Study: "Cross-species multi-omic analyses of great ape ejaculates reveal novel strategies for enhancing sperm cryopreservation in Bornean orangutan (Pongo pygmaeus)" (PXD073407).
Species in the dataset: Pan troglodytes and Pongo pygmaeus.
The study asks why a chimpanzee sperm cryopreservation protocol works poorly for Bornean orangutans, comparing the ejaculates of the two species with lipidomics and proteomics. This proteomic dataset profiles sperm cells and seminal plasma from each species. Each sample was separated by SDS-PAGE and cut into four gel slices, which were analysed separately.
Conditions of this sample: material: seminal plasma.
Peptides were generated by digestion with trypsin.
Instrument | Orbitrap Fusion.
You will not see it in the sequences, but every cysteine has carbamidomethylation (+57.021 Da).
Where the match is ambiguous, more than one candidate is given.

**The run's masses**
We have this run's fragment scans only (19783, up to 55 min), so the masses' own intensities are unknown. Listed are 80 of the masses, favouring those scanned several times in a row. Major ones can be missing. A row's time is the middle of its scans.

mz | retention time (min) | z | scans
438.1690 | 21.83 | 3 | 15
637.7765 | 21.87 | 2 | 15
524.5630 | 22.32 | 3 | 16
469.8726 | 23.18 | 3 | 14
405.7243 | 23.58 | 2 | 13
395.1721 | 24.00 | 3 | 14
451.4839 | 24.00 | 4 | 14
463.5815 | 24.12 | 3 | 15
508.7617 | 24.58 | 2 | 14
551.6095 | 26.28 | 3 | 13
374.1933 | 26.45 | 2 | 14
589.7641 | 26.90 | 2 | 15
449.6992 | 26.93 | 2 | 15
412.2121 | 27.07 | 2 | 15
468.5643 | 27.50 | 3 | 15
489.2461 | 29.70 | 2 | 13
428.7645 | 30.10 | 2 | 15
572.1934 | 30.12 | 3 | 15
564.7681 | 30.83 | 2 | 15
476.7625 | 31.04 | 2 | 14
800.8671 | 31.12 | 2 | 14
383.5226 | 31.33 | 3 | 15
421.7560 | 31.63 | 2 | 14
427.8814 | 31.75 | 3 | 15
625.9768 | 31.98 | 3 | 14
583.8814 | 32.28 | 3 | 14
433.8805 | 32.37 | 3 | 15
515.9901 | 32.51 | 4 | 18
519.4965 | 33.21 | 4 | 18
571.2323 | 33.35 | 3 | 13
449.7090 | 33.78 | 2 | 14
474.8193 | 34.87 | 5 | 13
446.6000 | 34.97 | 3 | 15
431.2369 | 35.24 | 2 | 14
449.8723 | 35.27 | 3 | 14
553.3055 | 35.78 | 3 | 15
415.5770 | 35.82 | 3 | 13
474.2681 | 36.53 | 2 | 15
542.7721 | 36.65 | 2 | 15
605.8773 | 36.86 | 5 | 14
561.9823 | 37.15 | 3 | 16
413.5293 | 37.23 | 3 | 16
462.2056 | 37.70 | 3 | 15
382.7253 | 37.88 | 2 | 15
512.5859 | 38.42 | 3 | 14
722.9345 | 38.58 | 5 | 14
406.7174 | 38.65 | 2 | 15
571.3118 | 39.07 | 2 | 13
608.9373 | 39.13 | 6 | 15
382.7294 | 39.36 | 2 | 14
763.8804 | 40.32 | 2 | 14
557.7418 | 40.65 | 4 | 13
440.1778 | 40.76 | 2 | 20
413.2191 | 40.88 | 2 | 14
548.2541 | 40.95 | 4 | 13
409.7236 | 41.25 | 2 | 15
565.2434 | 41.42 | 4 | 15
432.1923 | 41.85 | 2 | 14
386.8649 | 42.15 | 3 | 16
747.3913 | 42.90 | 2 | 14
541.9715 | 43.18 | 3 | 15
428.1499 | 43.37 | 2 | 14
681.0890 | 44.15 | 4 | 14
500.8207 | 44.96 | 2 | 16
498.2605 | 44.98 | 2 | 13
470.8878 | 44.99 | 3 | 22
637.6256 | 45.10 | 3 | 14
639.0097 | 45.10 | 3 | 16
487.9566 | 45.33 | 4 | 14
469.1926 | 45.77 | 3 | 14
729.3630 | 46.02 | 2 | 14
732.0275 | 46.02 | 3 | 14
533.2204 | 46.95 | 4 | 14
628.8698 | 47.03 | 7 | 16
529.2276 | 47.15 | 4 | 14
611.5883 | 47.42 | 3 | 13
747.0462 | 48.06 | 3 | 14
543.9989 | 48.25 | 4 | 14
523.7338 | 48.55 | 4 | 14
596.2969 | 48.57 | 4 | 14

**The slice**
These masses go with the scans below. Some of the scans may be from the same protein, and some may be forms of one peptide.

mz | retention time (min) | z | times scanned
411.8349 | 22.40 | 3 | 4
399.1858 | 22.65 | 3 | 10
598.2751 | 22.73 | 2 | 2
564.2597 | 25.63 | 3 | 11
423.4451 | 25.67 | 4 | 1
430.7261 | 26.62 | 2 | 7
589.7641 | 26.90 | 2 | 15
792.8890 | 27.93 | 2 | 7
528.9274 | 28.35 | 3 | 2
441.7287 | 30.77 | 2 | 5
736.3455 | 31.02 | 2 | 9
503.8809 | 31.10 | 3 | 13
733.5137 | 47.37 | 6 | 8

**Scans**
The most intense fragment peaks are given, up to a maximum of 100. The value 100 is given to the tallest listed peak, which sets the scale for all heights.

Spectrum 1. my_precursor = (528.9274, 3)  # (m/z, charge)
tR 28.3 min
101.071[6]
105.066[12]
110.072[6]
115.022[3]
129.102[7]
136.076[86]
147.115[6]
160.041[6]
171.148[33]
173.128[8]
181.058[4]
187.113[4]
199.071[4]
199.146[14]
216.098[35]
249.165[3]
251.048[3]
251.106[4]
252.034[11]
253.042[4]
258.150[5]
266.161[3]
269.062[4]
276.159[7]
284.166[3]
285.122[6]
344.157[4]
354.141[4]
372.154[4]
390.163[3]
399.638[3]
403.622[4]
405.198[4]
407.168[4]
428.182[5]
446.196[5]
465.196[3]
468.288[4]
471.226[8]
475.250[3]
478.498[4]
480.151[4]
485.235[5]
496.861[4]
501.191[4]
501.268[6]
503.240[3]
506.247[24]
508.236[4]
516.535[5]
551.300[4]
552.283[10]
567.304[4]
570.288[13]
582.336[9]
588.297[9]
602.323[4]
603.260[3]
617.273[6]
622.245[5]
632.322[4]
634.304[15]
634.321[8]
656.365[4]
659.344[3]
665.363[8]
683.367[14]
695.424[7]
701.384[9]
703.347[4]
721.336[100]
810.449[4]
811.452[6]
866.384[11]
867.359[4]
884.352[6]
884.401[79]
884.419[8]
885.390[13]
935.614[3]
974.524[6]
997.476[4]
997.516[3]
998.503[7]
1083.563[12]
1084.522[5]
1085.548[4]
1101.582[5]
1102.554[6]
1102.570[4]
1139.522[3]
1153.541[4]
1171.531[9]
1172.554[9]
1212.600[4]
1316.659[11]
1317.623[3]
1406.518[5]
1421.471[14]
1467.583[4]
Best candidate: VVSQSSIYSQTEEK - 99%
Protein: Semenogelin I isoform a preproprotein (SEMG1, A4K2P2)
Explained peaks: 147.12 -> y1, 276.16 -> y2, 405.20 -> y3, 506.25 -> y4, 634.30 -> y5, 721.34 -> y6, 884.40 -> y7, 997.48 -> y8, 1084.52 -> y9, 1171.53 -> y10, 199.15 -> b2, 501.27 -> b5, 588.30 -> b6, 701.38 -> b7, 129.10 -> y1-18, 258.15 -> y2-18, 617.27 -> y5-17, 866.38 -> y7-18, 867.36 -> y7-17, 1153.54 -> y10-18, 570.29 -> b6-18, 683.37 -> b7-18, 171.15 -> a2, 216.10 -> internal-SQ, 390.16 -> internal-SQSS, 101.07 -> immonium Q, 136.08 -> immonium Y

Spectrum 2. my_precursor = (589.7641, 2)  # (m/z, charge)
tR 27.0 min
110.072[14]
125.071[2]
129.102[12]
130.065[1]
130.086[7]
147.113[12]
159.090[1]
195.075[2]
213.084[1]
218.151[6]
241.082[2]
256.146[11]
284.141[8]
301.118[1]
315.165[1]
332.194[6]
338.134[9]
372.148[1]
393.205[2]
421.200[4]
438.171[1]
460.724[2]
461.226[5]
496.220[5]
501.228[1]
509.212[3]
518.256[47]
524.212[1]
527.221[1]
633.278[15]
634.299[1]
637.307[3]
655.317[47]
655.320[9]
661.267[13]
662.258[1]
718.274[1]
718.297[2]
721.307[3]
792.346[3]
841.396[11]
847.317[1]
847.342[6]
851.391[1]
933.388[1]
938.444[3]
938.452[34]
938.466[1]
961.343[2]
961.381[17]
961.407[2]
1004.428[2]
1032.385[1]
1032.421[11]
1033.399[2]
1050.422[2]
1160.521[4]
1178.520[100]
Best candidate: (-17.03)-QEPWHGENAK - 99%
Protein: Semenogelin I isoform a preproprotein (SEMG1, A4K2P2)
Explained peaks: 147.11 -> y1, 218.15 -> y2, 332.19 -> y3, 518.26 -> y5, 655.32 -> y6, 841.40 -> y7, 421.20 -> y7^2, 938.44 -> y8, 241.08 -> b2, 338.13 -> b3, 524.21 -> b4, 661.27 -> b5, 718.30 -> b6, 847.34 -> b7, 961.38 -> b8, 1032.42 -> b9, 129.10 -> y1-18, 130.09 -> y1-17, 315.17 -> y3-17, 501.23 -> y5-17, 637.31 -> y6-18, 460.72 -> y8-18^2, 213.08 -> a2, 496.22 -> a4, 633.28 -> a5, 933.39 -> a8, 1004.43 -> a9, 1178.52 -> prec, 256.15 -> internal-PW-28, 284.14 -> internal-PW, 438.17 -> internal-HGEN, 721.31 -> internal-PWHGEN, 110.07 -> immonium H, 159.09 -> immonium W

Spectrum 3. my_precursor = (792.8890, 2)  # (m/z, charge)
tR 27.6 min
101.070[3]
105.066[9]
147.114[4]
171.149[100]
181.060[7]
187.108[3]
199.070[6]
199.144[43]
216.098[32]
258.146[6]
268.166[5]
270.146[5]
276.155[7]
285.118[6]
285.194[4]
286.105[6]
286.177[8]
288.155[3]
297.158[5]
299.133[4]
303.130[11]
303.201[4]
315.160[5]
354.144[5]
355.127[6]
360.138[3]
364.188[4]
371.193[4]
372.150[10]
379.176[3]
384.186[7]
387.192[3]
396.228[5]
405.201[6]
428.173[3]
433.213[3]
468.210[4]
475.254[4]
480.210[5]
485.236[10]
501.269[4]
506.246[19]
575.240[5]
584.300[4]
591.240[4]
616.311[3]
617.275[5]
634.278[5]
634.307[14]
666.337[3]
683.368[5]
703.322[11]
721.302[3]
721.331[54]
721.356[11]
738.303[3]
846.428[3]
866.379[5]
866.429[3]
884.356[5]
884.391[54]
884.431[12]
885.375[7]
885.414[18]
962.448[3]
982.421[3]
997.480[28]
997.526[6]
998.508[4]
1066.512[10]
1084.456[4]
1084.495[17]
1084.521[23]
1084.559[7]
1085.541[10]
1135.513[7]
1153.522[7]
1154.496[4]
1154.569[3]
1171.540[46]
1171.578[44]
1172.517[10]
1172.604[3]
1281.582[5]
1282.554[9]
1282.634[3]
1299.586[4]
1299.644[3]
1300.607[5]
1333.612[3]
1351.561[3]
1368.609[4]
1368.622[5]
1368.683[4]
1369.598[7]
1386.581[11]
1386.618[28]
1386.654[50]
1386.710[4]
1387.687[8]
Same neutral mass as scan 1, in a different charge state. Recurring here: that scan's y3, y4, y5, y6, y7, y8, y9 and y10.
Best candidate: VVSQSSIYSQTEEK - 99%
Protein: Semenogelin I isoform a preproprotein (SEMG1, A4K2P2)
Explained peaks: 147.11 -> y1, 276.16 -> y2, 405.20 -> y3, 506.25 -> y4, 634.31 -> y5, 721.33 -> y6, 884.39 -> y7, 997.48 -> y8, 1084.52 -> y9, 1171.54 -> y10, 1299.59 -> y11, 1386.65 -> y12, 199.14 -> b2, 286.18 -> b3, 501.27 -> b5, 258.15 -> y2-18, 387.19 -> y3-18, 617.28 -> y5-17, 703.32 -> y6-18, 866.38 -> y7-18, 1066.51 -> y9-18, 1153.52 -> y10-18, 1281.58 -> y11-18, 1368.62 -> y12-18, 1369.60 -> y12-17, 268.17 -> b3-18, 396.23 -> b4-18, 683.37 -> b7-18, 846.43 -> b8-18, 171.15 -> a2, 187.11 -> internal-VS, 216.10 -> internal-SQ, 270.15 -> internal-SSI-18, 285.12 -> internal-SQS-18, 288.16 -> internal-SSI, 303.13 -> internal-SQS, 360.14 -> internal-TEE, 364.19 -> internal-SIY, 480.21 -> internal-YSQT, 101.07 -> immonium Q

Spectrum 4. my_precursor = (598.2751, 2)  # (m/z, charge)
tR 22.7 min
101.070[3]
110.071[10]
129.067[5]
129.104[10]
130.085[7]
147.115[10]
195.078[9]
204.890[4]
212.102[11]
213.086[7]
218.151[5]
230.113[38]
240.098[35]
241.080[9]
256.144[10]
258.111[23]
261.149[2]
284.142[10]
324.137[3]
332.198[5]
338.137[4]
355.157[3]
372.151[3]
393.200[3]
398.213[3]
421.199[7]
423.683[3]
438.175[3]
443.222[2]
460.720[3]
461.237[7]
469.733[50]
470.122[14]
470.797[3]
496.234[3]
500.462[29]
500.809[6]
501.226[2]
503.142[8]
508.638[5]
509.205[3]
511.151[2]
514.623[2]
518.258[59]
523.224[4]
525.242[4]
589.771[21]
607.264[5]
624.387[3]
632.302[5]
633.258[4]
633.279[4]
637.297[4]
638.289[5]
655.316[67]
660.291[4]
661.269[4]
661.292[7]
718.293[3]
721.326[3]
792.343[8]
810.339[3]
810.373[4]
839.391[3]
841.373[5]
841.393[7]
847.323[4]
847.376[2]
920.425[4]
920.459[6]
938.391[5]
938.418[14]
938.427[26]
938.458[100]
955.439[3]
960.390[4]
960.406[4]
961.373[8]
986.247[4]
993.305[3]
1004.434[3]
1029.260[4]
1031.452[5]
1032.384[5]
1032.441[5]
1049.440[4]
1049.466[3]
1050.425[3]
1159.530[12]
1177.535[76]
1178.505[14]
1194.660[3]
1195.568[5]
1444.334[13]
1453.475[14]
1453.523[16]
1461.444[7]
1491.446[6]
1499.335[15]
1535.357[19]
Compared with scan 2, this peptide measures about 17.02 Da heavier. Shared peaks include scan 2's y1, y2, y3, y5, y6, y7, y7^2 and y8. Moved by the same mass: scan 2's b2 to 258.11, b3 to 355.16, b9 to 1049.44.
Best candidate: QEPWHGENAK - 99%
Protein: Semenogelin I isoform a preproprotein (SEMG1, A4K2P2)
Explained peaks: 147.12 -> y1, 218.15 -> y2, 332.20 -> y3, 461.24 -> y4, 518.26 -> y5, 655.32 -> y6, 841.39 -> y7, 421.20 -> y7^2, 938.46 -> y8, 469.73 -> y8^2, 258.11 -> b2, 355.16 -> b3, 1049.44 -> b9, 129.10 -> y1-18, 130.09 -> y1-17, 443.22 -> y4-18, 501.23 -> y5-17, 637.30 -> y6-18, 638.29 -> y6-17, 920.43 -> y8-18, 460.72 -> y8-18^2, 1049.47 -> y9-18, 525.24 -> y9-18^2, 240.10 -> b2-18, 241.08 -> b2-17, 338.14 -> b3-17, 523.22 -> b4-18, 660.29 -> b5-18, 661.27 -> b5-17, 718.29 -> b6-17, 847.32 -> b7-17, 423.68 -> b7-18^2, 960.39 -> b8-18, 961.37 -> b8-17, 1031.45 -> b9-18, 101.07 -> a1, 230.11 -> a2, 589.77 -> prec-17^2, 256.14 -> internal-PW-28, 284.14 -> internal-PW, 372.15 -> internal-GENA, 438.18 -> internal-HGEN, 607.26 -> internal-PWHGE, 110.07 -> immonium H

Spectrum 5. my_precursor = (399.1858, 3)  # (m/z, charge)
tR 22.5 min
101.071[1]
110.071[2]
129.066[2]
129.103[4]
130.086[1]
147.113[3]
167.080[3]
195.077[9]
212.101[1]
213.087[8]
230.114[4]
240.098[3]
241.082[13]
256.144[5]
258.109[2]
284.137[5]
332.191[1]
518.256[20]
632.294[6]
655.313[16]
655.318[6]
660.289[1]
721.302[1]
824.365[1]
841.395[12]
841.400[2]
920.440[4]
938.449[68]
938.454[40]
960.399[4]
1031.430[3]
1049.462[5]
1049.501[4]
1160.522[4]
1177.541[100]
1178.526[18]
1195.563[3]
Same neutral mass as scan 4, at another charge and at about the same time. Shared peaks include scan 4's b2, b9, y1, y3, y5, y6, y7 and y8.
Best candidate: QEPWHGENAK - 99%
Protein: Semenogelin I isoform a preproprotein (SEMG1, A4K2P2)
Explained peaks: 147.11 -> y1, 332.19 -> y3, 518.26 -> y5, 655.32 -> y6, 841.40 -> y7, 938.45 -> y8, 258.11 -> b2, 1049.46 -> b9, 129.10 -> y1-18, 130.09 -> y1-17, 824.37 -> y7-17, 920.44 -> y8-18, 240.10 -> b2-18, 241.08 -> b2-17, 660.29 -> b5-18, 960.40 -> b8-18, 1031.43 -> b9-18, 101.07 -> a1, 230.11 -> a2, 256.14 -> internal-PW-28, 284.14 -> internal-PW, 721.30 -> internal-PWHGEN, 110.07 -> immonium H

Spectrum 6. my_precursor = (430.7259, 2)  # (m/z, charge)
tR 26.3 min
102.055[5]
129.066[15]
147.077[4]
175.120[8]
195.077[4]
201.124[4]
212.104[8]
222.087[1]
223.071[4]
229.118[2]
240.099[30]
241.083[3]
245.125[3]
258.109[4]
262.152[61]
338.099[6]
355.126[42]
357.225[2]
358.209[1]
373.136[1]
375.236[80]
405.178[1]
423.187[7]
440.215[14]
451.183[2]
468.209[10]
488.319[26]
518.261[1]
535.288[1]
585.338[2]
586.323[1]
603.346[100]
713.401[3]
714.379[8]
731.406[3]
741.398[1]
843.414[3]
Best candidate: EQDLLSR - 99%
Protein: Semenogelin I isoform a preproprotein (SEMG1, A4K2P2)
Explained peaks: 175.12 -> y1, 262.15 -> y2, 375.24 -> y3, 488.32 -> y4, 603.35 -> y5, 731.41 -> y6, 258.11 -> b2, 373.14 -> b3, 245.13 -> y2-17, 357.23 -> y3-18, 358.21 -> y3-17, 585.34 -> y5-18, 586.32 -> y5-17, 713.40 -> y6-18, 714.38 -> y6-17, 240.10 -> b2-18, 241.08 -> b2-17, 355.13 -> b3-18, 468.21 -> b4-18, 102.06 -> a1, 201.12 -> internal-LS, 229.12 -> internal-DL

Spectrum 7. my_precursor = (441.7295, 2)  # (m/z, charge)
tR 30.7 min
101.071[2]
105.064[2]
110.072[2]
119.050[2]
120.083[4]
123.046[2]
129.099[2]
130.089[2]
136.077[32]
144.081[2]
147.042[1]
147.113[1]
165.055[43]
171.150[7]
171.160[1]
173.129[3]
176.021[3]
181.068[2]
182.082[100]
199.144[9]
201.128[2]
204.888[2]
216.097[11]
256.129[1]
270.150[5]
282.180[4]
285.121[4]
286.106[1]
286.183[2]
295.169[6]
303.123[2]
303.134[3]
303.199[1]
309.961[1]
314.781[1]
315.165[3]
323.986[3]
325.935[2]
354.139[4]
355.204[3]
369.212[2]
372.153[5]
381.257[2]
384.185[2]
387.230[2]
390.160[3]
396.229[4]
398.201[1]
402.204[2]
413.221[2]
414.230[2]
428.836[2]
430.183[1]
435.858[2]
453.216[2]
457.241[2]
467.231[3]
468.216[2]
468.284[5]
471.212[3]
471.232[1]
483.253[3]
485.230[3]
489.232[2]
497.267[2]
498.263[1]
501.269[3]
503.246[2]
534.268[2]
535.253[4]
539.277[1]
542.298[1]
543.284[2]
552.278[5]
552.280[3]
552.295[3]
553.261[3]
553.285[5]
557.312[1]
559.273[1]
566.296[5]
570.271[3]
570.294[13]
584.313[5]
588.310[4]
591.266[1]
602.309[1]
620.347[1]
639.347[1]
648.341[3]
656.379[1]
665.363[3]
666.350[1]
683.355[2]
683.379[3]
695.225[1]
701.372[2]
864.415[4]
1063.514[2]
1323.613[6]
Compared with scan 1, this peptide measures about 702.32 Da lighter. The peaks in common include that scan's b2, b5, b6 and b7. Moved by the same mass: scan 1's y7 to 182.08 (y1 here), y8 to 295.17 (y2 here).
Best candidate: VVSQSSIY - 95%
Protein: Semenogelin I isoform a preproprotein (SEMG1, A4K2P2)
Explained peaks: 182.08 -> y1, 295.17 -> y2, 199.14 -> b2, 414.23 -> b4, 501.27 -> b5, 588.31 -> b6, 701.37 -> b7, 396.23 -> b4-18, 483.25 -> b5-18, 570.29 -> b6-18, 683.38 -> b7-18, 171.15 -> a2, 216.10 -> internal-SQ, 285.12 -> internal-SQS-18, 303.13 -> internal-SQS, 315.17 -> internal-VSQ, 101.07 -> immonium Q, 136.08 -> immonium Y

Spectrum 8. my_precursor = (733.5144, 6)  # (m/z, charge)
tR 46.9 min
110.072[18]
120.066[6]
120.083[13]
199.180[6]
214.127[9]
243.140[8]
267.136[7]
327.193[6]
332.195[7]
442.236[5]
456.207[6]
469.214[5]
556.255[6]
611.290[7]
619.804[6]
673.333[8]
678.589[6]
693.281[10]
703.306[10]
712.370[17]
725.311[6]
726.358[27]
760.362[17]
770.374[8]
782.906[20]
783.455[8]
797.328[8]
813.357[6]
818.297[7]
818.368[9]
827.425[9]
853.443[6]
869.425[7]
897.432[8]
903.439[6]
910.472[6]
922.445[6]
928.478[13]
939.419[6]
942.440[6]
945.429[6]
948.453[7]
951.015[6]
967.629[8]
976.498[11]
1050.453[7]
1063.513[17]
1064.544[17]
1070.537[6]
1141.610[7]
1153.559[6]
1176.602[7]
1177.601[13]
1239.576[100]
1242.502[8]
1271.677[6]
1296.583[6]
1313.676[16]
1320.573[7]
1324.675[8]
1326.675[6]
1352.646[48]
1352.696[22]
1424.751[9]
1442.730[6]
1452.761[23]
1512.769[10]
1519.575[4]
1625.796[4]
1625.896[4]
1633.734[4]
Best candidate: GRHQHGSHGGLDIVIIEEEDDSDHHLAQHLSNDRNPLFT - 90%
Protein: Semenogelin I isoform a preproprotein (SEMG1, A4K2P2)
Explained peaks: 120.07 -> y1, 267.14 -> y2, 976.50 -> y8, 1063.51 -> y9, 1176.60 -> y10, 1313.68 -> y11, 1512.77 -> y13, 214.13 -> b2, 673.33 -> b6, 760.36 -> b7, 897.43 -> b8, 1239.58 -> b12, 1352.65 -> b13, 726.36 -> b14^2, 782.91 -> b15^2, 712.37 -> y12-18^2, 469.21 -> b9-17^2, 611.29 -> b12-18^2, 869.43 -> a8, 1324.68 -> a13, 110.07 -> immonium H, 120.08 -> immonium F

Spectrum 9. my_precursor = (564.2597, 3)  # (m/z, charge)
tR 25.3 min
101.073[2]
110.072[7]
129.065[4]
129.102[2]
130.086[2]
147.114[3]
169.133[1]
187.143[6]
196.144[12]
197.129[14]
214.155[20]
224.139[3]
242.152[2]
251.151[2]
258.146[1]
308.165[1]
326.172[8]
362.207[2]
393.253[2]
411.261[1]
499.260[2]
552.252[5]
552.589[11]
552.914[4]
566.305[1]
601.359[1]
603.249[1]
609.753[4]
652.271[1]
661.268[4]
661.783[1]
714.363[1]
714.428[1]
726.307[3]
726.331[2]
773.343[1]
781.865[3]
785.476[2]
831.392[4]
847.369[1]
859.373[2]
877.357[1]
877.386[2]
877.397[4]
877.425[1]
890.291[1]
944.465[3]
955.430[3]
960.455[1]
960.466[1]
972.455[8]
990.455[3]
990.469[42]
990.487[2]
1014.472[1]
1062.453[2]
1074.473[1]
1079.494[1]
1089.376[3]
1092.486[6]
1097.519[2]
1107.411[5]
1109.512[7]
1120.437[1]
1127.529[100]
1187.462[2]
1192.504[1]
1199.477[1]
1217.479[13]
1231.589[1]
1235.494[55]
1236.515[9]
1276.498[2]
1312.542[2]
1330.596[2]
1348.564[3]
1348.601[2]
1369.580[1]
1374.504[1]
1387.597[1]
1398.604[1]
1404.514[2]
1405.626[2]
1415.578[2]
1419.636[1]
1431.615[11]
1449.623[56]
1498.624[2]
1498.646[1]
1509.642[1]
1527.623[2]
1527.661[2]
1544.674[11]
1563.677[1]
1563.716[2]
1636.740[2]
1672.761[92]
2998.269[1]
Best candidate: QITIPSQEQEHSQK with a calcium ion in place of two protons (+37.947 Da) (unlocalised) - 90%
Protein: Semenogelin I isoform a preproprotein (SEMG1, A4K2P2)
Explained peaks: 147.11 -> y1, 362.21 -> y3, 499.26 -> y4, 1235.49 -> y10, 1348.56 -> y11, 1449.62 -> y12, 781.87 -> y13^2, 242.15 -> b2, 1192.50 -> b10, 1544.67 -> b13, 129.10 -> y1-18, 130.09 -> y1-17, 258.15 -> y2-17, 1120.44 -> y9-18, 1217.48 -> y10-18, 1330.60 -> y11-18, 1431.62 -> y12-18, 773.34 -> y13-17^2, 224.14 -> b2-18, 326.17 -> b3-17, 1312.54 -> b11-17, 1398.60 -> b12-18, 1527.62 -> b13-17, 101.07 -> a1, 214.16 -> a2, 110.07 -> immonium H

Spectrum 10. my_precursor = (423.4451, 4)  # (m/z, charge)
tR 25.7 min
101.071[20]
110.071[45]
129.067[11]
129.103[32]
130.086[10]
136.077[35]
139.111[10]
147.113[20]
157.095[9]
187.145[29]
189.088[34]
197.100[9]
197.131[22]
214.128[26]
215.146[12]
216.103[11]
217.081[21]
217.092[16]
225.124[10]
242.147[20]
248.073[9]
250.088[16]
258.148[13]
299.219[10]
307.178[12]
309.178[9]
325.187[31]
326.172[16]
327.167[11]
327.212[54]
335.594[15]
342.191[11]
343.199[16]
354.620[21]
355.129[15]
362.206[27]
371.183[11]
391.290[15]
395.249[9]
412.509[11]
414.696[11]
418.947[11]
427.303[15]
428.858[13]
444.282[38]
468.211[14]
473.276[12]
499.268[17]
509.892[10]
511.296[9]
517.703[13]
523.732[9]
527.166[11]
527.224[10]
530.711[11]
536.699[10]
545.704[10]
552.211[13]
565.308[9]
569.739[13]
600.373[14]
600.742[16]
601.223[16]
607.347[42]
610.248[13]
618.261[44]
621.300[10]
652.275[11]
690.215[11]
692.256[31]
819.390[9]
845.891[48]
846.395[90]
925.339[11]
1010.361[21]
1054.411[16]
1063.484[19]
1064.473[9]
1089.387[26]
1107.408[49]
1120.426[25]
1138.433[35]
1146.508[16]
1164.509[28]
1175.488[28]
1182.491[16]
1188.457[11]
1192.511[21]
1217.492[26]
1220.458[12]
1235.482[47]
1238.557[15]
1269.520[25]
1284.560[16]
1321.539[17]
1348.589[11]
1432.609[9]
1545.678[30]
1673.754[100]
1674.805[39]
Same neutral mass as scan 9, in a different charge state and at about the same time. A modification may sit on another residue here, which would move the fragments between the two sites. Shared peaks include scan 9's b2, b10, y1, y3, y4, y10 and y11.
Best candidate: QITIPSQEQEHSQK, carrying a calcium ion in place of two protons (+37.947 Da) at an undetermined site - 90%
Protein: Semenogelin I isoform a preproprotein (SEMG1, A4K2P2)
Explained peaks: 147.11 -> y1, 362.21 -> y3, 499.27 -> y4, 1138.43 -> y9, 1235.48 -> y10, 618.26 -> y10^2, 412.51 -> y10^3, 1348.59 -> y11, 242.15 -> b2, 343.20 -> b3, 1063.48 -> b9, 1192.51 -> b10, 129.10 -> y1-18, 130.09 -> y1-17, 258.15 -> y2-17, 517.70 -> y8-17^2, 1120.43 -> y9-18, 1217.49 -> y10-18, 1432.61 -> y12-17, 1545.68 -> y13-17, 225.12 -> b2-17, 325.19 -> b3-18, 326.17 -> b3-17, 1175.49 -> b10-17, 101.07 -> a1, 418.95 -> prec-18^4, 845.89 -> prec^2, 110.07 -> immonium H, 846.40 -> prec^2 13C

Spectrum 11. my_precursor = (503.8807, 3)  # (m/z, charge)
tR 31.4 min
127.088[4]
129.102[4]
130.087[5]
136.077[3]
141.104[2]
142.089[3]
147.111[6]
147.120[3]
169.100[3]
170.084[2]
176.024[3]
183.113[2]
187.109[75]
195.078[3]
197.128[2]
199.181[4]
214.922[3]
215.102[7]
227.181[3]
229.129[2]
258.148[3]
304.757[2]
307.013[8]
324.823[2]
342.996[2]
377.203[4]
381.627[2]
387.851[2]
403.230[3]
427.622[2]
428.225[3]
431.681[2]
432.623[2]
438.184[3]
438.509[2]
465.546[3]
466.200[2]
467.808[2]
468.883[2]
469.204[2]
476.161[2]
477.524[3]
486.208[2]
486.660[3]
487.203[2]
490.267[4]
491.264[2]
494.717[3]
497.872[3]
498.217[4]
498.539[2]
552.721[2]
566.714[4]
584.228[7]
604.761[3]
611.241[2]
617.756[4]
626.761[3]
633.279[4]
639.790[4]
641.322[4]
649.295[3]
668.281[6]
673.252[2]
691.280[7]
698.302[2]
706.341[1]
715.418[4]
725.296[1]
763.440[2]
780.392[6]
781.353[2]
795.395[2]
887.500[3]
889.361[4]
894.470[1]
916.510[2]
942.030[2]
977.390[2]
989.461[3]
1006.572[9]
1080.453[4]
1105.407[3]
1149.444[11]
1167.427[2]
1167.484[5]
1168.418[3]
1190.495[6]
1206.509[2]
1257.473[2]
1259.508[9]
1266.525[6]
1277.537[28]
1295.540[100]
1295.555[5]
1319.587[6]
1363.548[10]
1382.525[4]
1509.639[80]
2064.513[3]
Best candidate: no reliable match

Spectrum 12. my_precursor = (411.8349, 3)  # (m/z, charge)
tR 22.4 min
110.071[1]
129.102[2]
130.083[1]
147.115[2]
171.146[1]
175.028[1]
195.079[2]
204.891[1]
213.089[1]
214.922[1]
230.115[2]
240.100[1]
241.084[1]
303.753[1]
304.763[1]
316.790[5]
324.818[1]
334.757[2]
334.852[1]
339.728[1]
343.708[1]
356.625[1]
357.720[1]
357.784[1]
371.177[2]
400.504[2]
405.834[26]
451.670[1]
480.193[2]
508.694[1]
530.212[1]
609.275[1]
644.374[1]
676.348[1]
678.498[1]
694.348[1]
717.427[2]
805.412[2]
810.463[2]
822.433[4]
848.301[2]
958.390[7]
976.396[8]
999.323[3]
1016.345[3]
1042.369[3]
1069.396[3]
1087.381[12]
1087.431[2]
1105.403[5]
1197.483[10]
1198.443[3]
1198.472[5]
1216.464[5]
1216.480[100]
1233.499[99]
Best candidate: none found

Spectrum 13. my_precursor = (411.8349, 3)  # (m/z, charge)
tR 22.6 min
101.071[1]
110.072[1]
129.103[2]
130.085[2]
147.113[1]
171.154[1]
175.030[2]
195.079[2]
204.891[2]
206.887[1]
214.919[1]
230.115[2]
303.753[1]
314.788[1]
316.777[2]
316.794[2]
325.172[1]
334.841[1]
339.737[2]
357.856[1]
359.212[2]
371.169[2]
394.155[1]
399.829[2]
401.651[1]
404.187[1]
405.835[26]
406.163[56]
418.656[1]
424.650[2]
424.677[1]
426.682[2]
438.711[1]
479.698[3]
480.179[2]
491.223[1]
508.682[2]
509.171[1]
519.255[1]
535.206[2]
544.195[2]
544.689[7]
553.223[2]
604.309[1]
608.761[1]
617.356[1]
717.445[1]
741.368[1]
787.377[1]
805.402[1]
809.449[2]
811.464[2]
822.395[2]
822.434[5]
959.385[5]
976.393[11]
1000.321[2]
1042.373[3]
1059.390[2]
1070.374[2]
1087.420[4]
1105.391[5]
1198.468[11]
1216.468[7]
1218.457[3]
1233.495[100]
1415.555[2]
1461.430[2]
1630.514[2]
Best candidate: unassigned

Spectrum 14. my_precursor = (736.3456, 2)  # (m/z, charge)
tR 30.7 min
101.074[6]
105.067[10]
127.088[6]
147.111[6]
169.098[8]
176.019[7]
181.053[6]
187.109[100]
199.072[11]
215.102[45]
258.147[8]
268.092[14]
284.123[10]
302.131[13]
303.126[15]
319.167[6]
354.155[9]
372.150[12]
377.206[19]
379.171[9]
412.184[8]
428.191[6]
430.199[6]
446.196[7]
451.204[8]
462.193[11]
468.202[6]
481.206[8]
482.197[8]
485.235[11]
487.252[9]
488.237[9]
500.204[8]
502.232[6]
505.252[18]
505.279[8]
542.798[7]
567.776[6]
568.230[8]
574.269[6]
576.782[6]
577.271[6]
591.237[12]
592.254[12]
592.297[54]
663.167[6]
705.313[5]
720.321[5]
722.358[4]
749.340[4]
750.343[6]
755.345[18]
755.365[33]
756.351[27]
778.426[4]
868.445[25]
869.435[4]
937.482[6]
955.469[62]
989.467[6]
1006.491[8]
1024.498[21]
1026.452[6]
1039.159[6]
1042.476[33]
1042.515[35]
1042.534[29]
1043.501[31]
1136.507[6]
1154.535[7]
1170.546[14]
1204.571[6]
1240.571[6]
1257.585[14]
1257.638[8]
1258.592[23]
Best candidate: DVSQSSIYSQTEK - 99%
Protein: Semenogelin I isoform a preproprotein (SEMG1, A4K2P2)
Explained peaks: 147.11 -> y1, 377.21 -> y3, 505.25 -> y4, 592.30 -> y5, 755.37 -> y6, 868.45 -> y7, 955.47 -> y8, 1042.52 -> y9, 1170.55 -> y10, 1257.59 -> y11, 215.10 -> b2, 302.13 -> b3, 430.20 -> b4, 258.15 -> y2-18, 487.25 -> y4-18, 488.24 -> y4-17, 1024.50 -> y9-18, 576.78 -> y10-18^2, 577.27 -> y10-17^2, 1240.57 -> y11-17, 284.12 -> b3-18, 412.18 -> b4-18, 500.20 -> b5-17, 187.11 -> a2

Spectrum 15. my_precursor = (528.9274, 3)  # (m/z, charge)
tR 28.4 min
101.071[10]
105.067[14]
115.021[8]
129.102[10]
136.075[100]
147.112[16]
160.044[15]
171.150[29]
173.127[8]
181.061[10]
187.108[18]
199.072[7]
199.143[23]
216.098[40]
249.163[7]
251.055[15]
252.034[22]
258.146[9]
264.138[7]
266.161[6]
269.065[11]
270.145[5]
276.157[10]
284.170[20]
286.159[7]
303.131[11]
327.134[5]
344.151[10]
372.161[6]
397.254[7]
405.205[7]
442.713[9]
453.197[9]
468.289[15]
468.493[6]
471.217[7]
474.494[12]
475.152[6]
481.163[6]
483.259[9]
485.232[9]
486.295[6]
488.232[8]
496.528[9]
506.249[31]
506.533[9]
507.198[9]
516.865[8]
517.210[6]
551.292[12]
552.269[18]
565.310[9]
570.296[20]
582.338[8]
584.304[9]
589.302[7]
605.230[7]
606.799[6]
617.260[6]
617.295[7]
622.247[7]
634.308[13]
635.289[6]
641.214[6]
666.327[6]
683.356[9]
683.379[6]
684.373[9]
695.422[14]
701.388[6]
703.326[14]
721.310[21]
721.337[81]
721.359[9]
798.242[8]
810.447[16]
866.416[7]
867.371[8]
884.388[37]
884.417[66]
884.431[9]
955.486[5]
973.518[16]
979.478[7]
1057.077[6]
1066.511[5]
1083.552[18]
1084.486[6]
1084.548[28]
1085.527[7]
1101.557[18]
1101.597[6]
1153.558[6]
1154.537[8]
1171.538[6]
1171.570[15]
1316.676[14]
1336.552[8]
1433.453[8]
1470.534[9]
The same precursor as scan 1 and at about the same time. The peaks in common include scan 1's y1, y2, y3, y4, y5, y6, y7 and y10.
Best candidate: VVSQSSIYSQTEEK - 99%
Protein: Semenogelin I isoform a preproprotein (SEMG1, A4K2P2)
Explained peaks: 147.11 -> y1, 276.16 -> y2, 405.21 -> y3, 506.25 -> y4, 634.31 -> y5, 721.34 -> y6, 884.39 -> y7, 1171.54 -> y10, 199.14 -> b2, 701.39 -> b7, 129.10 -> y1-18, 258.15 -> y2-18, 488.23 -> y4-18, 703.33 -> y6-18, 867.37 -> y7-17, 979.48 -> y8-18, 1066.51 -> y9-18, 1153.56 -> y10-18, 1154.54 -> y10-17, 483.26 -> b5-18, 570.30 -> b6-18, 683.38 -> b7-18, 171.15 -> a2, 303.13 -> internal-SQS, 101.07 -> immonium Q, 136.08 -> immonium Y

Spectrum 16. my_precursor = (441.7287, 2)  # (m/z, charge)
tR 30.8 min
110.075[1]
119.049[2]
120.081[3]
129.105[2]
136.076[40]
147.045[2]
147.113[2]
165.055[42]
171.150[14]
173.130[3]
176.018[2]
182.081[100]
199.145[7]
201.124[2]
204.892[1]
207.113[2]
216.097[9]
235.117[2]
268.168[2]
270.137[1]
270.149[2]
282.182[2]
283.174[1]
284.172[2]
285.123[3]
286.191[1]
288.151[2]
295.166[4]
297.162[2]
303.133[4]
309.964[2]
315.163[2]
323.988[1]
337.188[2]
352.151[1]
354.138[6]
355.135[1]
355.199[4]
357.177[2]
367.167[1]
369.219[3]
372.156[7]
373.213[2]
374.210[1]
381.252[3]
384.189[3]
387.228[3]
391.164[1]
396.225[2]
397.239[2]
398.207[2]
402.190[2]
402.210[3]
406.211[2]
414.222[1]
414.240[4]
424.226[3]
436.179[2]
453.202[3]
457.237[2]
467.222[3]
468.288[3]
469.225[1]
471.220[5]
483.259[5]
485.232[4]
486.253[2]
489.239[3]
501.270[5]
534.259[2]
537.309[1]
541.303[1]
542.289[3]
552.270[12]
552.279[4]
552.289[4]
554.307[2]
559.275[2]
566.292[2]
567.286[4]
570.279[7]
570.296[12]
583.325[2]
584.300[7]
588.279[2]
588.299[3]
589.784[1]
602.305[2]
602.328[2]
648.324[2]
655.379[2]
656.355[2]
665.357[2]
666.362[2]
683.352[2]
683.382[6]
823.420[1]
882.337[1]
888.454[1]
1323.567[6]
Same precursor as scan 7 and at about the same time. The peaks in common include that scan's b2, b4, b5, b6, y1 and y2.
Best candidate: VVSQSSIY - 98%
Protein: Semenogelin I isoform a preproprotein (SEMG1, A4K2P2)
Explained peaks: 182.08 -> y1, 295.17 -> y2, 469.23 -> y4, 199.15 -> b2, 414.24 -> b4, 501.27 -> b5, 588.30 -> b6, 268.17 -> b3-18, 396.23 -> b4-18, 483.26 -> b5-18, 570.30 -> b6-18, 683.38 -> b7-18, 171.15 -> a2, 173.13 -> internal-SI-28, 201.12 -> internal-SI, 216.10 -> internal-SQ, 303.13 -> internal-SQS, 136.08 -> immonium Y

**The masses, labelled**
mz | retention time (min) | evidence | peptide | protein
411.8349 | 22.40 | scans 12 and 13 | unassigned | -
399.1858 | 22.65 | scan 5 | QEPWHGENAK | SEMG1
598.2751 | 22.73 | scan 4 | QEPWHGENAK | SEMG1
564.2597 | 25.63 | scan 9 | QITIPSQEQEHSQK and a calcium ion in place of two protons (+37.947 Da), position not fixed by the fragments | SEMG1
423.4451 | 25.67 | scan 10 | QITIPSQEQEHSQK with a calcium ion in place of two protons (+37.947 Da) (unlocalised) | SEMG1
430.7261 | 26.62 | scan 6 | EQDLLSR | SEMG1
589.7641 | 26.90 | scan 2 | (-17.03)-QEPWHGENAK | SEMG1
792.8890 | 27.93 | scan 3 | VVSQSSIYSQTEEK | SEMG1
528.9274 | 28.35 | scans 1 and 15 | VVSQSSIYSQTEEK | SEMG1
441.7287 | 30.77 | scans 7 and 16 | VVSQSSIY | SEMG1
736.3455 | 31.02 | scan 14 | DVSQSSIYSQTEK | SEMG1
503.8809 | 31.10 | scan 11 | unassigned | -
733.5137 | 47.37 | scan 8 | GRHQHGSHGGLDIVIIEEEDDSDHHLAQHLSNDRNPLFT | SEMG1

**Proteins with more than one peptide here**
- Scans 1, 2, 3, 4, 5, 6, 7, 8, 9, 10, 14, 15 and 16: 7 peptides of Semenogelin I isoform a preproprotein (SEMG1, A4K2P2). These scans cover residues 389-402, 428-441, 608-620, 635-644, 654-660 and 664-702 of its 702 residues.